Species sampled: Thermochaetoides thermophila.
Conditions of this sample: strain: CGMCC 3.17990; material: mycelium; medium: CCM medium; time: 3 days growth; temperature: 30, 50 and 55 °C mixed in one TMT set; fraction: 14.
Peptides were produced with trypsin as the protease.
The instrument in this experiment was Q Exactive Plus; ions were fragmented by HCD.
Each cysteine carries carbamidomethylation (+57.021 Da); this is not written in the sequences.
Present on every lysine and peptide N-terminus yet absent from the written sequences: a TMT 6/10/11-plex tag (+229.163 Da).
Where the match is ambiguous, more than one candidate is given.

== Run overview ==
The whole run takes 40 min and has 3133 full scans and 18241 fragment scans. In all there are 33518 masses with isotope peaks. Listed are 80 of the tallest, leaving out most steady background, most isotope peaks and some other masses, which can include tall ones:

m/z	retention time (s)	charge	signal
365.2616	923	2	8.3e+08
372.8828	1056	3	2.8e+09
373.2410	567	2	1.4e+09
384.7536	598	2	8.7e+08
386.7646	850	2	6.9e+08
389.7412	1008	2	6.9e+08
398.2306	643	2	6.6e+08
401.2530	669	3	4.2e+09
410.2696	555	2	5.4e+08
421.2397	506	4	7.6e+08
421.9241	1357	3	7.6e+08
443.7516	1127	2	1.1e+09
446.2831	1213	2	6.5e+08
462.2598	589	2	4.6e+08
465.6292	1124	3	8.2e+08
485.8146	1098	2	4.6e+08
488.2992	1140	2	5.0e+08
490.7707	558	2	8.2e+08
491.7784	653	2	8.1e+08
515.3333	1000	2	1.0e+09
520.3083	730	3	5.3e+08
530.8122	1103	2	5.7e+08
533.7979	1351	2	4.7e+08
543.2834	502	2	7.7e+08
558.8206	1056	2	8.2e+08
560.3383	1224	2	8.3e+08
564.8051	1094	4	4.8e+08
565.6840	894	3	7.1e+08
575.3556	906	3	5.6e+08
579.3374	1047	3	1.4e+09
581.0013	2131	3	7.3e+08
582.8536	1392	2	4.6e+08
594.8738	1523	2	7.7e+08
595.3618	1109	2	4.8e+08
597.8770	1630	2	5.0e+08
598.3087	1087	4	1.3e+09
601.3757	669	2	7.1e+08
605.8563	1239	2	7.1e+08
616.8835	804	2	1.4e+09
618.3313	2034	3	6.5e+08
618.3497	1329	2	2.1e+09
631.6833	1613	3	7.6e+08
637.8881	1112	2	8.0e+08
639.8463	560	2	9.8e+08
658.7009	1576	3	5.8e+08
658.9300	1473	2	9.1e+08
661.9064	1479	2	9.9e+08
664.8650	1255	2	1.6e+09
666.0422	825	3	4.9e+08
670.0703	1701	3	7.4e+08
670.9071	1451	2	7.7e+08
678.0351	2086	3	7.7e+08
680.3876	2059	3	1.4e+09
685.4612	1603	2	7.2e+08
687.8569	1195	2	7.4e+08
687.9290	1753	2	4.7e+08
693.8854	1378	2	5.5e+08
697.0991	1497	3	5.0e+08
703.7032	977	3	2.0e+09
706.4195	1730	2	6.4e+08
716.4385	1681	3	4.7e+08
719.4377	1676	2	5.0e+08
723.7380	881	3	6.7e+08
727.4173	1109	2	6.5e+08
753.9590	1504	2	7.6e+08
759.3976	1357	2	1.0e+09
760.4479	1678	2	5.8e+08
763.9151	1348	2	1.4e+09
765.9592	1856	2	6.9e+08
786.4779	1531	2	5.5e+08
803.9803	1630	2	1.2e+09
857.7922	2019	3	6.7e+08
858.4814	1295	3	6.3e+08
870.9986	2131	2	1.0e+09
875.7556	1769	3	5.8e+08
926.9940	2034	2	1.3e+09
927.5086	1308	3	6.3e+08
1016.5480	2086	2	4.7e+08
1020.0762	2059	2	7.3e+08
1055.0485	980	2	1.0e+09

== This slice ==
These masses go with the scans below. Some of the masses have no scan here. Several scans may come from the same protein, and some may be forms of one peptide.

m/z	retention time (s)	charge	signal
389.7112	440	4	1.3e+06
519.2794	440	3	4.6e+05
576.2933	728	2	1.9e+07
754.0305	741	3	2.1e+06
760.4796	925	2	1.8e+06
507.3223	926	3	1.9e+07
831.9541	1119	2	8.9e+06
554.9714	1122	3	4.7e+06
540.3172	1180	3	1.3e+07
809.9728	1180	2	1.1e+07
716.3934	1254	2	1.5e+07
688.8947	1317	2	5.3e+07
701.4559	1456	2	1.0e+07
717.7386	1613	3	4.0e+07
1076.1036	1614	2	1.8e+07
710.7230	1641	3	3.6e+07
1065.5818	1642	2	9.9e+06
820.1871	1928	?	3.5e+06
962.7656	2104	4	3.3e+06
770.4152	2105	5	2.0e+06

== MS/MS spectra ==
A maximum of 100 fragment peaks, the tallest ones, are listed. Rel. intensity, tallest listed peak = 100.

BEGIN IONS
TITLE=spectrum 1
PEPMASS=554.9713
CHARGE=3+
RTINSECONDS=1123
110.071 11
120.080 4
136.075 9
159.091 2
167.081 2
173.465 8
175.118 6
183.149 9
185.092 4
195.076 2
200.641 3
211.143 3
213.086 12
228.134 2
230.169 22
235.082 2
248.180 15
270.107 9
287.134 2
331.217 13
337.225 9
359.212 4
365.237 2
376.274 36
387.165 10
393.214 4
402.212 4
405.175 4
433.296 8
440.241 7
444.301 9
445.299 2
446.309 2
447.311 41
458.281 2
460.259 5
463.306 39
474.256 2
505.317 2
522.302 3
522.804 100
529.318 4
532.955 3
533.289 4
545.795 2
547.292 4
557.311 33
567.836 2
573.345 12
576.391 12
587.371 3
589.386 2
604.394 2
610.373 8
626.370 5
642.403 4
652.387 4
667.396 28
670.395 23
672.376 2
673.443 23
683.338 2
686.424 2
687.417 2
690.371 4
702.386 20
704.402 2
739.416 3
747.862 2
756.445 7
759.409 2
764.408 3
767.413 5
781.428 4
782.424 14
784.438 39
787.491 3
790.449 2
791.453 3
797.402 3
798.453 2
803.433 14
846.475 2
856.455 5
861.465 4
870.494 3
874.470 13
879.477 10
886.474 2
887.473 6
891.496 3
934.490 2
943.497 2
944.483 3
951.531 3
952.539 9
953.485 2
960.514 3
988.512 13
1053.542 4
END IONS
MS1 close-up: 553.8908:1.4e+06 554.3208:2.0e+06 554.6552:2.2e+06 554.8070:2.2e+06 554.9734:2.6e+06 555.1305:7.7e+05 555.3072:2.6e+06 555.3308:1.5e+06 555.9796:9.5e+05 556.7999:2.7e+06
Assignment: TPELNPDGYAK
Est. probability: 0.99
Alternative assignments: none in contention
Annotated peaks:
y1: 376.274
y2: 447.311
y3: 610.373
y4: 667.396
y5: 782.424
y6: 879.477
y6++: 440.241
b1: 331.217
b3: 557.311
b4: 670.395
b5: 784.438
b8: 1053.542
y5-H2O: 764.408
y6-H2O: 861.465
b4-H2O: 652.387
b5-NH3: 767.413
a3: 529.318
a4: 642.403
a5: 756.445
int(PDG): 270.107
Y immonium: 136.075
cleaved tag: 230.169
Another precursor seems to contribute: ETLETANPISK (3+), giving b2 460.259, y2 463.306, b3 573.345, y3 576.391, y4 673.443, b4 702.386, b5 803.433, b6 874.470, b7 988.512

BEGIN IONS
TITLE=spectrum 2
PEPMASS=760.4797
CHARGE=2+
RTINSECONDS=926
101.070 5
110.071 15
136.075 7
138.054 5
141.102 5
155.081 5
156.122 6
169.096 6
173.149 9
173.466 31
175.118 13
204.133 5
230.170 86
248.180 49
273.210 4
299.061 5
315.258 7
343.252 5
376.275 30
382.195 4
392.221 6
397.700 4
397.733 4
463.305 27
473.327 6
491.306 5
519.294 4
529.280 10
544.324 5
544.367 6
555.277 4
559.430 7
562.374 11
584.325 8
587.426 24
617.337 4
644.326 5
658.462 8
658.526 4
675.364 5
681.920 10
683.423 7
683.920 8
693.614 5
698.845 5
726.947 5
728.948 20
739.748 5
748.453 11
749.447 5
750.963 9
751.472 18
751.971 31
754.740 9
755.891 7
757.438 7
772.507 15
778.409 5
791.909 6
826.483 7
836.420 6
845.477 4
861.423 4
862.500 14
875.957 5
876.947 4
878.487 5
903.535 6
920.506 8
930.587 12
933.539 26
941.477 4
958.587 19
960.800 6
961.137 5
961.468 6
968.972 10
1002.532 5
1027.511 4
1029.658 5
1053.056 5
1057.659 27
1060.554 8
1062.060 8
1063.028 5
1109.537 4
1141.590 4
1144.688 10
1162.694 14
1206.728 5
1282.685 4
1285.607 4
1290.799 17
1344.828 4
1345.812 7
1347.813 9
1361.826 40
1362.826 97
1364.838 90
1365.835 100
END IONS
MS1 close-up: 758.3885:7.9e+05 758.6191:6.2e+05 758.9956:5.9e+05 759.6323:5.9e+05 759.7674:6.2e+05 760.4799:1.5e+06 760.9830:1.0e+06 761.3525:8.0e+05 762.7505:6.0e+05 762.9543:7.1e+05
Assignment: KANWVSK
Est. probability: 0.99
Alternative assignments: none in contention
Annotated peaks:
y1: 376.275
y2: 463.305
y3: 562.374
y4: 748.453
y5: 862.500
y6: 933.539
b1: 587.426
b2: 658.462
b3: 772.507
b4: 958.587
b5: 1057.659
b6: 1144.688
y3-H2O: 544.367
y5-NH3: 845.477
a1: 559.430
a4: 930.587
a5: 1029.658
parent-H2O++: 751.472
parent-NH3++: 751.971
cleaved tag: 230.170

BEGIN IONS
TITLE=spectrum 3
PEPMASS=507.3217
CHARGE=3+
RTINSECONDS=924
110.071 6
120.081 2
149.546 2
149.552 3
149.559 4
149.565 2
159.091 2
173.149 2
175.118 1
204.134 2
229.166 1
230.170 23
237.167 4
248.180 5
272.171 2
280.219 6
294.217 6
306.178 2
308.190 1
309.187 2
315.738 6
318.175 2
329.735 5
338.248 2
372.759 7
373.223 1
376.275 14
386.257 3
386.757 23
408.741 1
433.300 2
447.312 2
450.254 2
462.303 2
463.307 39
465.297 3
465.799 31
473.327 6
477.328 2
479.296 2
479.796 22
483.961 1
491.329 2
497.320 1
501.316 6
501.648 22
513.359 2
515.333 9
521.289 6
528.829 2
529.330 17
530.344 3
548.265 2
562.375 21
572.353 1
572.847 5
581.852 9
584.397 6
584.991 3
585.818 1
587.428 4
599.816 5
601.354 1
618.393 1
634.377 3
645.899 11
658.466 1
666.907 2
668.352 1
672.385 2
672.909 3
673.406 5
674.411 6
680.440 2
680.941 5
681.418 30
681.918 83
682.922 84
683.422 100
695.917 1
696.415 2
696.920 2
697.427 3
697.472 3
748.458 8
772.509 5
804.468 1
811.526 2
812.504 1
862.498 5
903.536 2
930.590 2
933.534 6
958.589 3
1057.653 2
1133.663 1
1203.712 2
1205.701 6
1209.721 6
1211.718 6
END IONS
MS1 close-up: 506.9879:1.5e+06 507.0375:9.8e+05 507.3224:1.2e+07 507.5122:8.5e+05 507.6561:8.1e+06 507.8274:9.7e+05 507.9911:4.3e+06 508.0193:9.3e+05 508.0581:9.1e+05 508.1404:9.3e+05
Same neutral mass as scan 2, in a different charge state and at about the same time. Shared peaks include scan 2's b4, b5, y1, y2, y3, y4, y5 and y6.
Assignment: KANWVSK
Est. probability: 0.99
Alternative assignments: none in contention
Annotated peaks:
y1: 376.275
y2: 463.307
y3: 562.375
y4: 748.458
y5: 862.498
y6: 933.534
b1: 587.428
b1++: 294.217
b2: 658.466
b2++: 329.735
b3: 772.509
b3++: 386.757
b4: 958.589
b4++: 479.796
b5: 1057.653
b5++: 529.330
b6++: 572.847
a4: 930.590
parent-H2O+++: 501.316
parent-NH3+++: 501.648
W immonium: 159.091
cleaved tag: 230.170

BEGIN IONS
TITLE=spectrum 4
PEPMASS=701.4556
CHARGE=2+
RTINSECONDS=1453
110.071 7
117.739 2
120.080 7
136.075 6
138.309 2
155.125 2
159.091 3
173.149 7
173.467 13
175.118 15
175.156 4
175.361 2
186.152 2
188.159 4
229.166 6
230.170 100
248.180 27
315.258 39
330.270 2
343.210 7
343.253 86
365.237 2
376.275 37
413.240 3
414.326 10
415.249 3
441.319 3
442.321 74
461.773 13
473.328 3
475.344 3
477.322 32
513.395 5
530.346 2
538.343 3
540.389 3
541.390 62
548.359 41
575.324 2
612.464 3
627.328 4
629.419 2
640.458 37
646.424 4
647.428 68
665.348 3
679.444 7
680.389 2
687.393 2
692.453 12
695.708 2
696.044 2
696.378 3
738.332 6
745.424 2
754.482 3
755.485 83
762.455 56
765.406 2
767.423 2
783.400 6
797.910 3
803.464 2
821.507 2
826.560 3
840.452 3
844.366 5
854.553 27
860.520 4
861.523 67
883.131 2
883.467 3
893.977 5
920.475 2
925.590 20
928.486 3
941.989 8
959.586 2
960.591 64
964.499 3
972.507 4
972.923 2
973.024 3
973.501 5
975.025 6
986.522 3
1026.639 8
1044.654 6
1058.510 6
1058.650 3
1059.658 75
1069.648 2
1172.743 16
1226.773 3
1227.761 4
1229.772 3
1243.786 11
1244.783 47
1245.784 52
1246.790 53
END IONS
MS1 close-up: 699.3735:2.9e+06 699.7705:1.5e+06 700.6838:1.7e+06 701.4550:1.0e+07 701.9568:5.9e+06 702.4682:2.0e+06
Assignment: IVVVDVATK
Est. probability: 0.99
Alternative assignments: none in contention
Annotated peaks:
y1: 376.275
y2: 477.322
y3: 548.359
y4: 647.428
y5: 762.455
y6: 861.523
y7: 960.591
y8: 1059.658
b1: 343.253
b2: 442.321
b3: 541.390
b4: 640.458
b5: 755.485
b6: 854.553
b7: 925.590
b8: 1026.639
y3-H2O: 530.346
y4-H2O: 629.419
y5-NH3: 745.424
a1: 315.258
a2: 414.326
a3: 513.395
a4: 612.464
a6: 826.560
parent-H2O++: 692.453
int(VVVD): 413.240
cleaved tag: 230.170

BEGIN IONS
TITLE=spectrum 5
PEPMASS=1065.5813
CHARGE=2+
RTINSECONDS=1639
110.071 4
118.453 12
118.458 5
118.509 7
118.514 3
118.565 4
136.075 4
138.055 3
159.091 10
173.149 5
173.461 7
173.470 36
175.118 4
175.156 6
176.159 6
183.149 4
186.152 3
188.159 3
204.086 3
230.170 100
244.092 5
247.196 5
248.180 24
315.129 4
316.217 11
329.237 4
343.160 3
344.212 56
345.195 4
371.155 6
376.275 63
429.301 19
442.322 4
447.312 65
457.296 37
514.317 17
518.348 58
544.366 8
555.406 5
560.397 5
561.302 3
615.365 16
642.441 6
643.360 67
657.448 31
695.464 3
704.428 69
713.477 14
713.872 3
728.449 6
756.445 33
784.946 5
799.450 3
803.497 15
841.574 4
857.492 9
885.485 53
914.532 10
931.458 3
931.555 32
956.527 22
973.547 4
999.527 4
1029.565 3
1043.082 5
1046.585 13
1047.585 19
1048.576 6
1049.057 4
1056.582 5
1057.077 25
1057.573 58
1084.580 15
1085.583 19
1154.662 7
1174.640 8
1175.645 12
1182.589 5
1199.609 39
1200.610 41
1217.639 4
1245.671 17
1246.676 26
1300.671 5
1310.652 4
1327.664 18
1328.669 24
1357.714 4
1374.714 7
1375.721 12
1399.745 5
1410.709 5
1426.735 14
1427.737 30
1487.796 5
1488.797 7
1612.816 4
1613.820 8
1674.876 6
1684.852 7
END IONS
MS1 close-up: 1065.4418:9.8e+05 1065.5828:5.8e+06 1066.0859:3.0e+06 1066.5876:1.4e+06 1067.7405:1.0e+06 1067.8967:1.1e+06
Assignment: NLGELEAQDQVWAAK
Est. probability: 0.99
Alternative assignments: none in contention
Annotated peaks:
y1: 376.275
y2: 447.312
y3: 518.348
y4: 704.428
y5: 803.497
y6: 931.555
y7: 1046.585
y8: 1174.640
y9: 1245.671
y10: 1374.714
y11: 1487.796
b1: 344.212
b2: 457.296
b3: 514.317
b4: 643.360
b5: 756.445
b6: 885.485
b7: 956.527
b8: 1084.580
b9: 1199.609
b10: 1327.664
b11: 1426.735
b12: 1612.816
y6-NH3: 914.532
b9-NH3: 1182.589
a1: 316.217
a2: 429.301
a4: 615.365
a5: 728.449
a6: 857.492
parent-H2O++: 1056.582
parent-NH3++: 1057.077
int(QD): 244.092
int(AQD): 315.129
int(DQV): 343.160
W immonium: 159.091
cleaved tag: 230.170
parent-NH3++ 13C: 1057.573
b8 13C: 1085.583
y8 13C: 1175.645
b9 13C: 1200.610
y9 13C: 1246.676
b10 13C: 1328.669
y10 13C: 1375.721
y11 13C: 1488.797
b12 13C: 1613.820

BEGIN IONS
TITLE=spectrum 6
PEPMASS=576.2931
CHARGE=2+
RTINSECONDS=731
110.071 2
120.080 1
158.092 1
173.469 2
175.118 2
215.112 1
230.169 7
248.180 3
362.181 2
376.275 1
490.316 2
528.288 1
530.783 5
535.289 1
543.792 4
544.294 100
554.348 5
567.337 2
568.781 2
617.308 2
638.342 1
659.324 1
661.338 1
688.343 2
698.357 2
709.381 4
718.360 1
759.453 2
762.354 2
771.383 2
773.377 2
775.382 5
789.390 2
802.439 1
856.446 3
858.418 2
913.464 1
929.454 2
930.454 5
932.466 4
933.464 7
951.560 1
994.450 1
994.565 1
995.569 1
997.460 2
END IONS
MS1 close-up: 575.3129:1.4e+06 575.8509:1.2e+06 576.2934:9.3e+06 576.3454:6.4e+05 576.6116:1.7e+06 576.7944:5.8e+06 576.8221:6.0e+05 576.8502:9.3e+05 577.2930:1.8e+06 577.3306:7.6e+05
Assignment: M[Oxidation]GGPGGAFGR
Est. probability: 0.90
Alternative assignments: none in contention
Annotated peaks:
y1: 175.118
y7: 661.338
y8: 718.360
y9: 775.382
b7: 773.377
y1-NH3: 158.092
y2-NH3: 215.112
y3-NH3: 362.181
b6-CH4SO: 638.342
b7-CH4SO: 709.381
b8-CH4SO: 856.446
b9-CH4SO: 913.464
parent-CH4SO++: 544.294
F immonium: 120.080
cleaved tag: 230.169

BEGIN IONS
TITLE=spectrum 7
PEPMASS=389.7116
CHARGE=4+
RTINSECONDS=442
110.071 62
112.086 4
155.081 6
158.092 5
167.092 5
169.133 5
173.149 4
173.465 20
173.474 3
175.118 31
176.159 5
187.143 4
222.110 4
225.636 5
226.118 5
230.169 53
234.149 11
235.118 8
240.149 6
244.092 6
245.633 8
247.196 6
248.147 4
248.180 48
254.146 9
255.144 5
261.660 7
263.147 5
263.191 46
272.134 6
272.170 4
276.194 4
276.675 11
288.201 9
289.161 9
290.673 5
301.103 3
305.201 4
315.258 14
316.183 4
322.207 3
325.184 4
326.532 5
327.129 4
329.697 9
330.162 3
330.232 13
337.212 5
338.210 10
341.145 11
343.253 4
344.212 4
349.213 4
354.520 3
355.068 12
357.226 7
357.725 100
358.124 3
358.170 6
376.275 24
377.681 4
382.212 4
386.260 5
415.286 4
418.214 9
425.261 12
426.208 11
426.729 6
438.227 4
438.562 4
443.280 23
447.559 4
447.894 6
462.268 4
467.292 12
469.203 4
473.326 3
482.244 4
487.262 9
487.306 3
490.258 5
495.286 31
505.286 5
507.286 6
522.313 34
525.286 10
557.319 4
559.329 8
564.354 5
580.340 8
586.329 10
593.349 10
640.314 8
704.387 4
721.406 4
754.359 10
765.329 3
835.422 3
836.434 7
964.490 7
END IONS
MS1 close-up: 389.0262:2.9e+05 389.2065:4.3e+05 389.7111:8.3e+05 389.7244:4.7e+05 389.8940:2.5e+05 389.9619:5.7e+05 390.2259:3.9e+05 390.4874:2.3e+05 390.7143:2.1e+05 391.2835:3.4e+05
Assignment: QHPGAN[Deamidated]QAPHLR
Est. probability: 0.99
Alternative assignments: none in contention
Annotated peaks:
y1: 175.118
y2: 288.201
y3: 425.261
y4: 522.313
y4++: 261.660
y5: 593.349
y6: 721.406
y7: 836.434
y9: 964.490
y10+++: 354.520
b2: 495.286
b2++: 248.147
b4++: 325.184
b6: 835.422
b6++: 418.214
b7++: 482.244
y1-NH3: 158.092
y4-NH3: 505.286
y6-NH3: 704.387
a1: 330.232
a2: 467.292
int(PGA): 226.118
int(GAN[Deamidated]): 244.092
int(PGAN[Deamidated]): 341.145
int(PGAN[Deamidated]Q): 469.203
H immonium: 110.071
R-NH3 immonium: 112.086
cleaved tag: 230.169

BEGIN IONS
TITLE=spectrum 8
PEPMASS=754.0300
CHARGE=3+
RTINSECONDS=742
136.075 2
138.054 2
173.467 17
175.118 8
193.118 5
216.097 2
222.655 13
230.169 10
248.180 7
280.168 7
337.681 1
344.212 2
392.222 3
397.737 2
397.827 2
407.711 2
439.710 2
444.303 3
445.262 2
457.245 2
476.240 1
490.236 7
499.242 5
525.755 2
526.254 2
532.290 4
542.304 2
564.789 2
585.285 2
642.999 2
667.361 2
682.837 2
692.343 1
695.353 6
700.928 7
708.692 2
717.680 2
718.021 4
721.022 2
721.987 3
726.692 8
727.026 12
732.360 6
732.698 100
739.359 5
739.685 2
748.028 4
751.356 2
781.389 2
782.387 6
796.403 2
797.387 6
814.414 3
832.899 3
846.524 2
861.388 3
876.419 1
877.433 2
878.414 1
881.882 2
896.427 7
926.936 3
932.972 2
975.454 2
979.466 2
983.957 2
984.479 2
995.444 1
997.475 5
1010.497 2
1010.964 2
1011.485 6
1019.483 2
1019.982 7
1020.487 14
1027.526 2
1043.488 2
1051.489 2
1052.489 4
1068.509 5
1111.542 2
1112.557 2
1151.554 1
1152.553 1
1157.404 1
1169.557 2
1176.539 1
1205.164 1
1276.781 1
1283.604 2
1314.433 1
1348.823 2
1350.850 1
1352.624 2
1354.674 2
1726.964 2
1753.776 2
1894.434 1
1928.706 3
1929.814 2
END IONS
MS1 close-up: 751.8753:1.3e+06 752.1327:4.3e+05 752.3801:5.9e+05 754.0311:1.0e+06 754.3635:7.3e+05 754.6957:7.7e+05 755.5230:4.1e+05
Assignment: NTSYSNTATNVGM[Oxidation]DDLRR
Est. probability: 0.99
Alternative assignments: none in contention
Annotated peaks:
y1: 175.118
y3: 444.303
y3++: 222.655
y4++: 280.168
y5++: 337.681
y7: 878.414
y7++: 439.710
y12++: 682.837
b1: 344.212
b2: 445.262
b3: 532.290
b4: 695.353
b5: 782.387
b6: 896.427
b7: 997.475
b8: 1068.509
b9: 1169.557
b10: 1283.604
b17++: 1043.488
y4-NH3: 542.304
y7-CH4SO: 814.414
y7-NH3: 861.388
y7-CH4SO++: 407.711
y9-CH4SO: 1027.526
b7-H2O: 979.466
b8-NH3: 1051.489
b9-H2O: 1151.554
a4: 667.361
parent-CH4SO+++: 732.698
parent-H2O+++: 748.028
Y immonium: 136.075
cleaved tag: 230.169
b9-H2O 13C: 1152.553

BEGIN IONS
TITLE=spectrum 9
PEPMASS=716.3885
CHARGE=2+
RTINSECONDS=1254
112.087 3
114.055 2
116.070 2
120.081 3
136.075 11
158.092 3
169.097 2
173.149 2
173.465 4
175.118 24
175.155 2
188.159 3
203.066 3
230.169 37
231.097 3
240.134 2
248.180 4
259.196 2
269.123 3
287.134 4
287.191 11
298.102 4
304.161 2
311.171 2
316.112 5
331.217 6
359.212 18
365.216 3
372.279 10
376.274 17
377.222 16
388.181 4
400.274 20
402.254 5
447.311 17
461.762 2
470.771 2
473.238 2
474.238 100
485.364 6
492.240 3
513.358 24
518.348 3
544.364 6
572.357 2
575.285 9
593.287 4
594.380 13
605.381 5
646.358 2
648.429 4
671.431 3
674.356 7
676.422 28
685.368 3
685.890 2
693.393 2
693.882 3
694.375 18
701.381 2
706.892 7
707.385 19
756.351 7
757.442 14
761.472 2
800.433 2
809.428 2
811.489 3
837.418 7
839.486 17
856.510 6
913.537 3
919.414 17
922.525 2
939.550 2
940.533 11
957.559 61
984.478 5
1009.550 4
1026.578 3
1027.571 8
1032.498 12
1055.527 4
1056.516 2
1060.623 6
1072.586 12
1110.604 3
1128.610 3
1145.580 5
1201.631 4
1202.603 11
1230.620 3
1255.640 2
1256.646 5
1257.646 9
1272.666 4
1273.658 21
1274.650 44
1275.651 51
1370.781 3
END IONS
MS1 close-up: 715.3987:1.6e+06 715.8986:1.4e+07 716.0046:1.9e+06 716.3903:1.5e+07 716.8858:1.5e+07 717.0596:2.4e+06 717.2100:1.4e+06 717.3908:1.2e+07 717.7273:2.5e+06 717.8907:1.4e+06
Assignment: GLIYYTSTER
Est. probability: 0.99
Alternative assignments: none in contention
Annotated peaks:
y1: 175.118
y2: 304.161
y4: 492.240
y5: 593.287
y6: 756.351
y7: 919.414
y8: 1032.498
y9: 1145.580
b1: 287.191
b2: 400.274
b3: 513.358
b4: 676.422
b5: 839.486
b6: 940.533
b7: 1027.571
b8: 1128.610
b9: 1257.646
y1-NH3: 158.092
y2-NH3: 287.134
y3-NH3: 388.181
b6-H2O: 922.525
b7-H2O: 1009.550
b8-H2O: 1110.604
a1: 259.196
a2: 372.279
a3: 485.364
a4: 648.429
a5: 811.489
parent-H2O++: 707.385
int(TE): 231.097
R-NH3 immonium: 112.087
Y immonium: 136.075
cleaved tag: 230.169

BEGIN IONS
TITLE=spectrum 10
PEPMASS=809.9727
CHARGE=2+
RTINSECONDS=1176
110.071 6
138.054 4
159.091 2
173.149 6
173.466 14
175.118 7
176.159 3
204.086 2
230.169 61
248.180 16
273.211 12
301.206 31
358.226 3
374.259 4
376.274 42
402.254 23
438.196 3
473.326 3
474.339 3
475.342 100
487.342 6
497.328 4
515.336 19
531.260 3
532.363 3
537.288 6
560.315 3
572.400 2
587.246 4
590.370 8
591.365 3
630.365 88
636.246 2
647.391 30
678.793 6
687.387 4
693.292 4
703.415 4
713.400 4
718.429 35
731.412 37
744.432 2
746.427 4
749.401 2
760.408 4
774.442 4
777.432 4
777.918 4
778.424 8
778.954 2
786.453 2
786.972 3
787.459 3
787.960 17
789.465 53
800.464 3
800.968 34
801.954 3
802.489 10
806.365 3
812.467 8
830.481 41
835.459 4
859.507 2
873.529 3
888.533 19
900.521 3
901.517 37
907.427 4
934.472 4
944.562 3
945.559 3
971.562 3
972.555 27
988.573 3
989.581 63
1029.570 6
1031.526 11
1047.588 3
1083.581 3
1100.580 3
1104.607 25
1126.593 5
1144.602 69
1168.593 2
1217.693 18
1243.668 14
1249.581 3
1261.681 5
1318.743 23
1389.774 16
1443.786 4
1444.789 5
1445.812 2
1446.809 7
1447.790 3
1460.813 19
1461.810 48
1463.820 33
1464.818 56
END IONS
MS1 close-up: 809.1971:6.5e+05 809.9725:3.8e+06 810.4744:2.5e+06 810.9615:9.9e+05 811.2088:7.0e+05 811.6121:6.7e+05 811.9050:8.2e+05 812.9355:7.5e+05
Assignment: ATLDTVAAGDVK
Est. probability: 0.99
Alternative assignments: none in contention
Annotated peaks:
y1: 376.274
y2: 475.342
y3: 590.370
y4: 647.391
y5: 718.429
y6: 789.465
y7: 888.533
y8: 989.581
y9: 1104.607
y10: 1217.693
y11: 1318.743
b1: 301.206
b2: 402.254
b3: 515.336
b4: 630.365
b5: 731.412
b6: 830.481
b7: 901.517
b8: 972.555
b9: 1029.570
b10: 1144.602
b11: 1243.668
y8-H2O: 971.562
b3-H2O: 497.328
b5-H2O: 713.400
b6-H2O: 812.467
b10-H2O: 1126.593
a1: 273.211
a2: 374.259
a3: 487.342
a5: 703.415
a6: 802.489
a8: 944.562
parent-H2O++: 800.968
cleaved tag: 230.169
a8 13C: 945.559

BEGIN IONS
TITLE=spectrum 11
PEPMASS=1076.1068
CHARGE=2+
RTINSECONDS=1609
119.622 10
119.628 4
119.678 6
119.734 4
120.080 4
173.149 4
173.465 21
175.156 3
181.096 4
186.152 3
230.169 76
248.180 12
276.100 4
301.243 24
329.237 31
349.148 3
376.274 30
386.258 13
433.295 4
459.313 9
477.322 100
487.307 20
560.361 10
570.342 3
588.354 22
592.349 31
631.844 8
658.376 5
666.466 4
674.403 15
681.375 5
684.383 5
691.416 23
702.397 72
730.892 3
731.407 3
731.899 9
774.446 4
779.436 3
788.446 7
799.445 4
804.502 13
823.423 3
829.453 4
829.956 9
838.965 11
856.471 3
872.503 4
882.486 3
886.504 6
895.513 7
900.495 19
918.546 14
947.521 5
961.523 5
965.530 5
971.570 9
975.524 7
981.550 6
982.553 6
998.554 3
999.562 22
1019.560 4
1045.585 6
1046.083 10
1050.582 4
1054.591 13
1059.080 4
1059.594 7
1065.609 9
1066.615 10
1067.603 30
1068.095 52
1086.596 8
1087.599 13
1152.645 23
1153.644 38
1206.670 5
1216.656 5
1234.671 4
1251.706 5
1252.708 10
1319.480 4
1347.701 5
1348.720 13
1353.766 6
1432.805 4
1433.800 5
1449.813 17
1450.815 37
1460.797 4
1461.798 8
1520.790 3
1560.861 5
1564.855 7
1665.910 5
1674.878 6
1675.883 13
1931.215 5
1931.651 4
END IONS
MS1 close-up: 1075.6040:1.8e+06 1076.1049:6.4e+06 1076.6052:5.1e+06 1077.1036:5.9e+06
Assignment: VGTTNPTVSFNLVDTK
Est. probability: 0.99
Alternative assignments: none in contention
Annotated peaks:
y1: 376.274
y2: 477.322
y3: 592.349
y4: 691.416
y5: 804.502
y6: 918.546
y7: 1065.609
y8: 1152.645
y9: 1251.706
y11: 1449.813
b1: 329.237
b2: 386.258
b3: 487.307
b4: 588.354
b5: 702.397
b6: 799.445
b7: 900.495
b8: 999.562
b9: 1086.596
b11: 1347.701
b12: 1460.797
b14: 1674.878
y9-NH3: 1234.671
b4-H2O: 570.342
b5-H2O: 684.383
b7-H2O: 882.486
b8-H2O: 981.550
a1: 301.243
a3: 459.313
a4: 560.361
a5: 674.403
a7: 872.503
a8: 971.570
int(SFN): 349.148
F immonium: 120.080
cleaved tag: 230.169
b8-H2O 13C: 982.553
y7 13C: 1066.615

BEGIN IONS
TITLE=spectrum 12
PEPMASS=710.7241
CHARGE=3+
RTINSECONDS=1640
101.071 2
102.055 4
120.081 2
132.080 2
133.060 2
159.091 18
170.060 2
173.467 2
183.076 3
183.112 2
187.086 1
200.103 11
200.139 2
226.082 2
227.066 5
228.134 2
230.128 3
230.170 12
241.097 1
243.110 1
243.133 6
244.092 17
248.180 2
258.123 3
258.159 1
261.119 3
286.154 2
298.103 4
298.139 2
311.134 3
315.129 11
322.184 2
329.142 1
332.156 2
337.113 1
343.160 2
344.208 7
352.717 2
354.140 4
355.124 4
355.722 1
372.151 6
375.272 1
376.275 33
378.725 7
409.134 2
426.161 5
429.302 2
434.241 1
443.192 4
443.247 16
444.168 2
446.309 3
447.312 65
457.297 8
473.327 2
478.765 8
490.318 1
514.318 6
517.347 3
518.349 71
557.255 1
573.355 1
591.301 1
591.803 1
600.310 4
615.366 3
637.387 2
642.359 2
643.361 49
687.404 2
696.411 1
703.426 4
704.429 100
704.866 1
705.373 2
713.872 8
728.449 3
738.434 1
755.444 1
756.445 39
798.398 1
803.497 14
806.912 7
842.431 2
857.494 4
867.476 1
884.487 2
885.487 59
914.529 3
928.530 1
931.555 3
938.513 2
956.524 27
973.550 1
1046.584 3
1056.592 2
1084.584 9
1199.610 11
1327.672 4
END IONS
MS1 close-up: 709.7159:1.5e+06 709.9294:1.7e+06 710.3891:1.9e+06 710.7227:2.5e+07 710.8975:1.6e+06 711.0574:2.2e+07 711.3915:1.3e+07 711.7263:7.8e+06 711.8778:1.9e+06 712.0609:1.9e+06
Same neutral mass as scan 5, in a different charge state and at about the same time. Shared peaks include that scan's b10, y1, y2, y3, y4, y5, y6 and y7.
Assignment: NLGELEAQDQVWAAK
Est. probability: 0.99
Alternative assignments: none in contention
Annotated peaks:
y1: 376.275
y2: 447.312
y3: 518.349
y4: 704.429
y4++: 352.717
y5: 803.497
y6: 931.555
y7: 1046.584
b2: 457.297
b3: 514.318
b4: 643.361
b5: 756.445
b6: 885.487
b7: 956.524
b8: 1084.584
b9: 1199.610
b10: 1327.672
y4-NH3: 687.404
y6-NH3: 914.529
b5-H2O: 738.434
b6-H2O: 867.476
b7-H2O: 938.513
a2: 429.302
a4: 615.366
a5: 728.449
a6: 857.494
a7: 928.530
a8: 1056.592
int(AQ): 200.103
int(QV-CO): 200.139
int(QV): 228.134
int(WA-CO): 230.128
int(EL): 243.133
int(QD): 244.092
int(WA): 258.123
int(VW-CO): 258.159
int(VW): 286.154
int(EAQ-H2O): 311.134
int(AQD): 315.129
int(EAQ): 329.142
int(DQV): 343.160
int(QDQ): 372.151
Q immonium: 101.071
E immonium: 102.055
W immonium: 159.091
cleaved tag: 230.170

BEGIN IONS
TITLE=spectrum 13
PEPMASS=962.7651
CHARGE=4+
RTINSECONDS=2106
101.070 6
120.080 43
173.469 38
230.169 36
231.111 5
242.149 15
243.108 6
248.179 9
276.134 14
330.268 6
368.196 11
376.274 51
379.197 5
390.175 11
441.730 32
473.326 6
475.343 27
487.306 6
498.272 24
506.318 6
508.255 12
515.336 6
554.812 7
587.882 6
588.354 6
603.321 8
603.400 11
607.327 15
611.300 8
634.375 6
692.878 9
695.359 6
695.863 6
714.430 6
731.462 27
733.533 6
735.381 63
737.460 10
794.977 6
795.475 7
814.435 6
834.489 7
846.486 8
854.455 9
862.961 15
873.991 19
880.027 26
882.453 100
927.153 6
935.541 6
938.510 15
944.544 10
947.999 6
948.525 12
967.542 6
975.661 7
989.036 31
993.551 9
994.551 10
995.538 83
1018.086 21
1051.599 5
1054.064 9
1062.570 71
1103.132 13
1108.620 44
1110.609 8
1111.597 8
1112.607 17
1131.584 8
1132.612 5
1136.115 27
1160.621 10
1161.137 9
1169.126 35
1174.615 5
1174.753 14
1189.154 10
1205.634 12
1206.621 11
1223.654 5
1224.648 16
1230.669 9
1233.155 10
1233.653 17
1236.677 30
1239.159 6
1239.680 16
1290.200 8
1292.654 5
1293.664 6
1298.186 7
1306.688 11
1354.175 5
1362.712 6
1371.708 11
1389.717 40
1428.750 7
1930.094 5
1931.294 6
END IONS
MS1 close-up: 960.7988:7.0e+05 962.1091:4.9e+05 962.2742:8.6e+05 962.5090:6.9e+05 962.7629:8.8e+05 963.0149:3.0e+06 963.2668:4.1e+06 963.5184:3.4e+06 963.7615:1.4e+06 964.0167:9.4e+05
Assignment: YDVQFLLQFQNVFTEKPSPDFDQQVK
Est. probability: 0.99
Alternative assignments: none in contention
Annotated peaks:
y1: 376.274
y2: 475.343
y3: 603.400
y4: 731.462
y5: 846.486
y6: 993.551
y8: 1205.634
y8++: 603.321
y9: 1292.654
y10: 1389.717
y10++: 695.359
y11++: 873.991
y12++: 938.510
y13++: 989.036
y14++: 1062.570
y16++: 1169.126
y17++: 1233.155
y18++: 1306.688
b2: 508.255
b3: 607.327
b4: 735.381
b5: 882.453
b6: 995.538
b7: 1108.620
b8: 1236.677
y4-NH3: 714.430
y10-H2O: 1371.708
y14-NH3++: 1054.064
y16-NH3++: 1160.621
y17-NH3++: 1224.648
y18-NH3++: 1298.186
a5: 854.455
a6: 967.542
int(LQ): 242.149
int(QN): 243.108
int(QF): 276.134
int(FQN): 390.175
int(EK): 487.306
int(TEK): 588.354
Q immonium: 101.070
F immonium: 120.080
cleaved tag: 230.169
y10++ 13C: 695.863
y6 13C: 994.551
y17++ 13C: 1233.653
y9 13C: 1293.664

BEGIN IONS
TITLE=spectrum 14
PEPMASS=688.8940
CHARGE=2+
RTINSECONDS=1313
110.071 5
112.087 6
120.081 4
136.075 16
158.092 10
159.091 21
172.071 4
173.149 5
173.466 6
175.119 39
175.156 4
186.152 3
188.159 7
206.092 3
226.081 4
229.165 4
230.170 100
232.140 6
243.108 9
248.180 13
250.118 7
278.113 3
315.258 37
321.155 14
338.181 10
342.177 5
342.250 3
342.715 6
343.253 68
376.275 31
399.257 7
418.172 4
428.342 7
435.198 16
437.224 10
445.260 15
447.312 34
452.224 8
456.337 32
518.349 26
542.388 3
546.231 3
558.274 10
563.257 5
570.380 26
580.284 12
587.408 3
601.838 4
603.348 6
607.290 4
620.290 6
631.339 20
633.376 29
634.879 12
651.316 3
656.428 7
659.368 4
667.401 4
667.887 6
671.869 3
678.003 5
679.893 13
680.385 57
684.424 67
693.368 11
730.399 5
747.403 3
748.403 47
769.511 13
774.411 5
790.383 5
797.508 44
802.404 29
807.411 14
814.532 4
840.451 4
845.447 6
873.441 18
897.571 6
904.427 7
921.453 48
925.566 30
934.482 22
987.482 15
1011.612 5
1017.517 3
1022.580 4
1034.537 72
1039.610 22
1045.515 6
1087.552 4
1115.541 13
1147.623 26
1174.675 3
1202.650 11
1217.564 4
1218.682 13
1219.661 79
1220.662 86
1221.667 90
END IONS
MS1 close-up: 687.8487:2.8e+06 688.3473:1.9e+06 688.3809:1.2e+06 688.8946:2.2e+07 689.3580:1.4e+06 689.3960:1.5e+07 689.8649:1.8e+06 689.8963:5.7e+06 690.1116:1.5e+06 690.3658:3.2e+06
Assignment: LINNLQNYR
Est. probability: 0.99
Alternative assignments: none in contention
Annotated peaks:
y1: 175.119
y2: 338.181
y3: 452.224
y4: 580.284
y5: 693.368
y6: 807.411
y7: 921.453
y8: 1034.537
b1: 343.253
b2: 456.337
b3: 570.380
b4: 684.424
b5: 797.508
b6: 925.566
b7: 1039.610
y1-NH3: 158.092
y2-NH3: 321.155
y3-NH3: 435.198
y4-NH3: 563.257
y6-NH3: 790.383
y7-NH3: 904.427
y8-NH3: 1017.517
b4-NH3: 667.401
b7-NH3: 1022.580
a1: 315.258
a2: 428.342
a3: 542.388
a4: 656.428
a5: 769.511
a6: 897.571
a7: 1011.612
parent-H2O++: 679.893
parent-NH3++: 680.385
int(QN): 243.108
int(NY-CO): 250.118
int(NY): 278.113
int(INN): 342.177
R-NH3 immonium: 112.087
Y immonium: 136.075
cleaved tag: 230.170

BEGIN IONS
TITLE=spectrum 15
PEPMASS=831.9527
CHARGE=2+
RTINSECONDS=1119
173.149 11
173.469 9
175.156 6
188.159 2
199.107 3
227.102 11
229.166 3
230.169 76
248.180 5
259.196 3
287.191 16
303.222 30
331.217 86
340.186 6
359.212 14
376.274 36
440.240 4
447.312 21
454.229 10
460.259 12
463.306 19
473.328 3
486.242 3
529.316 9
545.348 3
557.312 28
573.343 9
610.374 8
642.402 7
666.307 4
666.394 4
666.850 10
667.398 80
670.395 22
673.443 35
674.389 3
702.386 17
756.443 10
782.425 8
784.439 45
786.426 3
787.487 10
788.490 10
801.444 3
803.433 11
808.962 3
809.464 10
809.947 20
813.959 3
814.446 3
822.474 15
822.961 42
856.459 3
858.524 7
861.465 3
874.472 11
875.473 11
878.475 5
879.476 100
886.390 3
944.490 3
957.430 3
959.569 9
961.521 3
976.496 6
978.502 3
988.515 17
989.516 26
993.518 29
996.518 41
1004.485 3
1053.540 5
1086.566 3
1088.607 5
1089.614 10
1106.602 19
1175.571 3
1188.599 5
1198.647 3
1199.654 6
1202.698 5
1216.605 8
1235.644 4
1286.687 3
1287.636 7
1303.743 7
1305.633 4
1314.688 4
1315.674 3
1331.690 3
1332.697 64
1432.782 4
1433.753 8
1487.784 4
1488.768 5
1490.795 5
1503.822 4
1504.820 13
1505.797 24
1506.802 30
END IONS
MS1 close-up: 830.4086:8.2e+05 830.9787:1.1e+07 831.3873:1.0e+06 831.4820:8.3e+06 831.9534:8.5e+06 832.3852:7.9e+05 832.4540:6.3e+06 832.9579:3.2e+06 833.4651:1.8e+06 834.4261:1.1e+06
Same neutral mass as scan 1, at another charge and at about the same time. Shared peaks include that scan's b8, y1, y2, y3, y4, y5, y6 and y6++.
Assignment: TPELNPDGYAK
Est. probability: 0.99
Alternative assignments: none in contention
Annotated peaks:
y1: 376.274
y2: 447.312
y3: 610.374
y4: 667.398
y5: 782.425
y6: 879.476
y6++: 440.240
y7: 993.518
y8: 1106.602
y9: 1235.644
y10: 1332.697
y10++: 666.850
b1: 331.217
b3: 557.312
b4: 670.395
b5: 784.439
b7: 996.518
b8: 1053.540
b9: 1216.605
b10: 1287.636
y6-H2O: 861.465
y7-NH3: 976.496
y10-H2O: 1314.688
y10-NH3: 1315.674
b7-H2O: 978.502
a1: 303.222
a3: 529.316
a4: 642.402
a5: 756.443
int(PE-CO): 199.107
int(PE): 227.102
int(PEL): 340.186
int(PELN): 454.229
int(PELNPD): 666.307
cleaved tag: 230.169
Another precursor seems to contribute: ETLETANPISK (2+), giving b2 460.259, y2 463.306, b3 573.343, y4 673.443, b4 702.386, y5 787.487, b5 803.433, y6 858.524, b6 874.472, y7 959.569, b7 988.515, y8 1088.607, b9 1198.647

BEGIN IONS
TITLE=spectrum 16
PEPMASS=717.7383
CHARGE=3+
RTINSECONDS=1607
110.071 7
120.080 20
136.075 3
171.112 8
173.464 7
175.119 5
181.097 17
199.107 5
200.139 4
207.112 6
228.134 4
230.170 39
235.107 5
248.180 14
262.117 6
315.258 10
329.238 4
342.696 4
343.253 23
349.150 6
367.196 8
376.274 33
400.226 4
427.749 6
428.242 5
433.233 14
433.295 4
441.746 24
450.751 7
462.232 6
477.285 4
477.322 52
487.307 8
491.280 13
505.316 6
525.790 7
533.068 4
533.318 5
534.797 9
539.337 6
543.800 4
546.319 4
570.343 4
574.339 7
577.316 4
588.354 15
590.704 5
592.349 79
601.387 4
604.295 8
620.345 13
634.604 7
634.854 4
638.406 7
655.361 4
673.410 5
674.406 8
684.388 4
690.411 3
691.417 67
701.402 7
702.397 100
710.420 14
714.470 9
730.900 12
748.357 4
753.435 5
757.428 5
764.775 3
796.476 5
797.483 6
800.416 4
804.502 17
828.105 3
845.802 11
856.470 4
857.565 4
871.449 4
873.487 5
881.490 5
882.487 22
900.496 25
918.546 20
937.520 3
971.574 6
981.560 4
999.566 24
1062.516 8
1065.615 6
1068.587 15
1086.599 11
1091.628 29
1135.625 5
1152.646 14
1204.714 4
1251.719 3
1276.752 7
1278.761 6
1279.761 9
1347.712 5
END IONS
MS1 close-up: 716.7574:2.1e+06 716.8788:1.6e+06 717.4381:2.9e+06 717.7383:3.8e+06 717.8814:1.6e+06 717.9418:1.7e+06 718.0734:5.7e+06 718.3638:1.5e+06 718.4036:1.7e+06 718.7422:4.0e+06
The same neutral mass as scan 11, in a different charge state and at about the same time. The peaks in common include that scan's y2, y3, y4, y5, y6, y7, y8 and y9.
Assignment: VGTTNPTVSFNLVDTK
Est. probability: 0.99
Alternative assignments: none in contention
Annotated peaks:
y1: 376.274
y2: 477.322
y3: 592.349
y4: 691.417
y5: 804.502
y6: 918.546
y7: 1065.615
y8: 1152.646
y9: 1251.719
b1: 329.238
b3: 487.307
b4: 588.354
b5: 702.397
b7: 900.496
b8: 999.566
b9: 1086.599
b11: 1347.712
y3-H2O: 574.339
y4-H2O: 673.410
y8-NH3: 1135.625
b4-H2O: 570.343
b5-H2O: 684.388
b7-H2O: 882.487
b8-H2O: 981.560
b9-H2O: 1068.587
a5: 674.406
a8: 971.574
int(PT-CO): 171.112
int(PT-H2O): 181.097
int(PT): 199.107
int(NL-CO): 200.139
int(SF-CO): 207.112
int(NL): 228.134
int(SF): 235.107
int(FN): 262.117
int(SFN): 349.150
int(SFNL): 462.232
F immonium: 120.080
cleaved tag: 230.170

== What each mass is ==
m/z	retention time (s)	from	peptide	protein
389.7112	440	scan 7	QHPGAN[Deamidated]QAPHLR	MIF4G domain-containing protein (G0SFP0)
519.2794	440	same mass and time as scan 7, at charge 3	QHPGAN[Deamidated]QAPHLR	MIF4G domain-containing protein (G0SFP0)
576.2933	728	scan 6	M[Oxidation]GGPGGAFGR	MIF4G domain-containing protein (G0SFP0)
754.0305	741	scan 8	NTSYSNTATNVGM[Oxidation]DDLRR	MIF4G domain-containing protein (G0SFP0)
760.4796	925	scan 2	KANWVSK	MIF4G domain-containing protein (G0SFP0)
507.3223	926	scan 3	KANWVSK	MIF4G domain-containing protein (G0SFP0)
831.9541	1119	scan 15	TPELNPDGYAK	Probable dipeptidyl-aminopeptidase B (G0S3Y9)
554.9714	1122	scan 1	TPELNPDGYAK	Probable dipeptidyl-aminopeptidase B (G0S3Y9)
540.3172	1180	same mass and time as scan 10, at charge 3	ATLDTVAAGDVK	MIF4G domain-containing protein (G0SFP0)
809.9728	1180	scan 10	ATLDTVAAGDVK	MIF4G domain-containing protein (G0SFP0)
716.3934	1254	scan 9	GLIYYTSTER	Probable dipeptidyl-aminopeptidase B (G0S3Y9)
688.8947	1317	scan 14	LINNLQNYR	Probable dipeptidyl-aminopeptidase B (G0S3Y9)
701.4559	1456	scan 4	IVVVDVATK	Probable dipeptidyl-aminopeptidase B (G0S3Y9)
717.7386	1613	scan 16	VGTTNPTVSFNLVDTK	Probable dipeptidyl-aminopeptidase B (G0S3Y9)
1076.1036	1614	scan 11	VGTTNPTVSFNLVDTK	Probable dipeptidyl-aminopeptidase B (G0S3Y9)
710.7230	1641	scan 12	NLGELEAQDQVWAAK	Probable dipeptidyl-aminopeptidase B (G0S3Y9)
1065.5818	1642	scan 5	NLGELEAQDQVWAAK	Probable dipeptidyl-aminopeptidase B (G0S3Y9)
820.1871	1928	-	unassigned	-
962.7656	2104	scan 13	YDVQFLLQFQNVFTEKPSPDFDQQVK	MIF4G domain-containing protein (G0SFP0)
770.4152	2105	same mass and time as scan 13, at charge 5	YDVQFLLQFQNVFTEKPSPDFDQQVK	MIF4G domain-containing protein (G0SFP0)

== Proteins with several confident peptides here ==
- Scans 1, 4, 5, 9, 11, 12, 14, 15 and 16: 6 peptides of Probable dipeptidyl-aminopeptidase B (CTHT_0021920, G0S3Y9, Chaetomium thermophilum). These scans cover residues 256-271, 317-325, 421-430, 503-511, 604-618 and 680-690 of its 796 residues.
- Scans 2, 3, 6, 7, 8, 10 and 13: 6 peptides of MIF4G domain-containing protein (CTHT_0071550, G0SFP0, Chaetomium thermophilum). These scans cover residues 199-210, 1000-1025, 1427-1433, 1485-1502, 1533-1542 and 1595-1606 of its 1608 residues.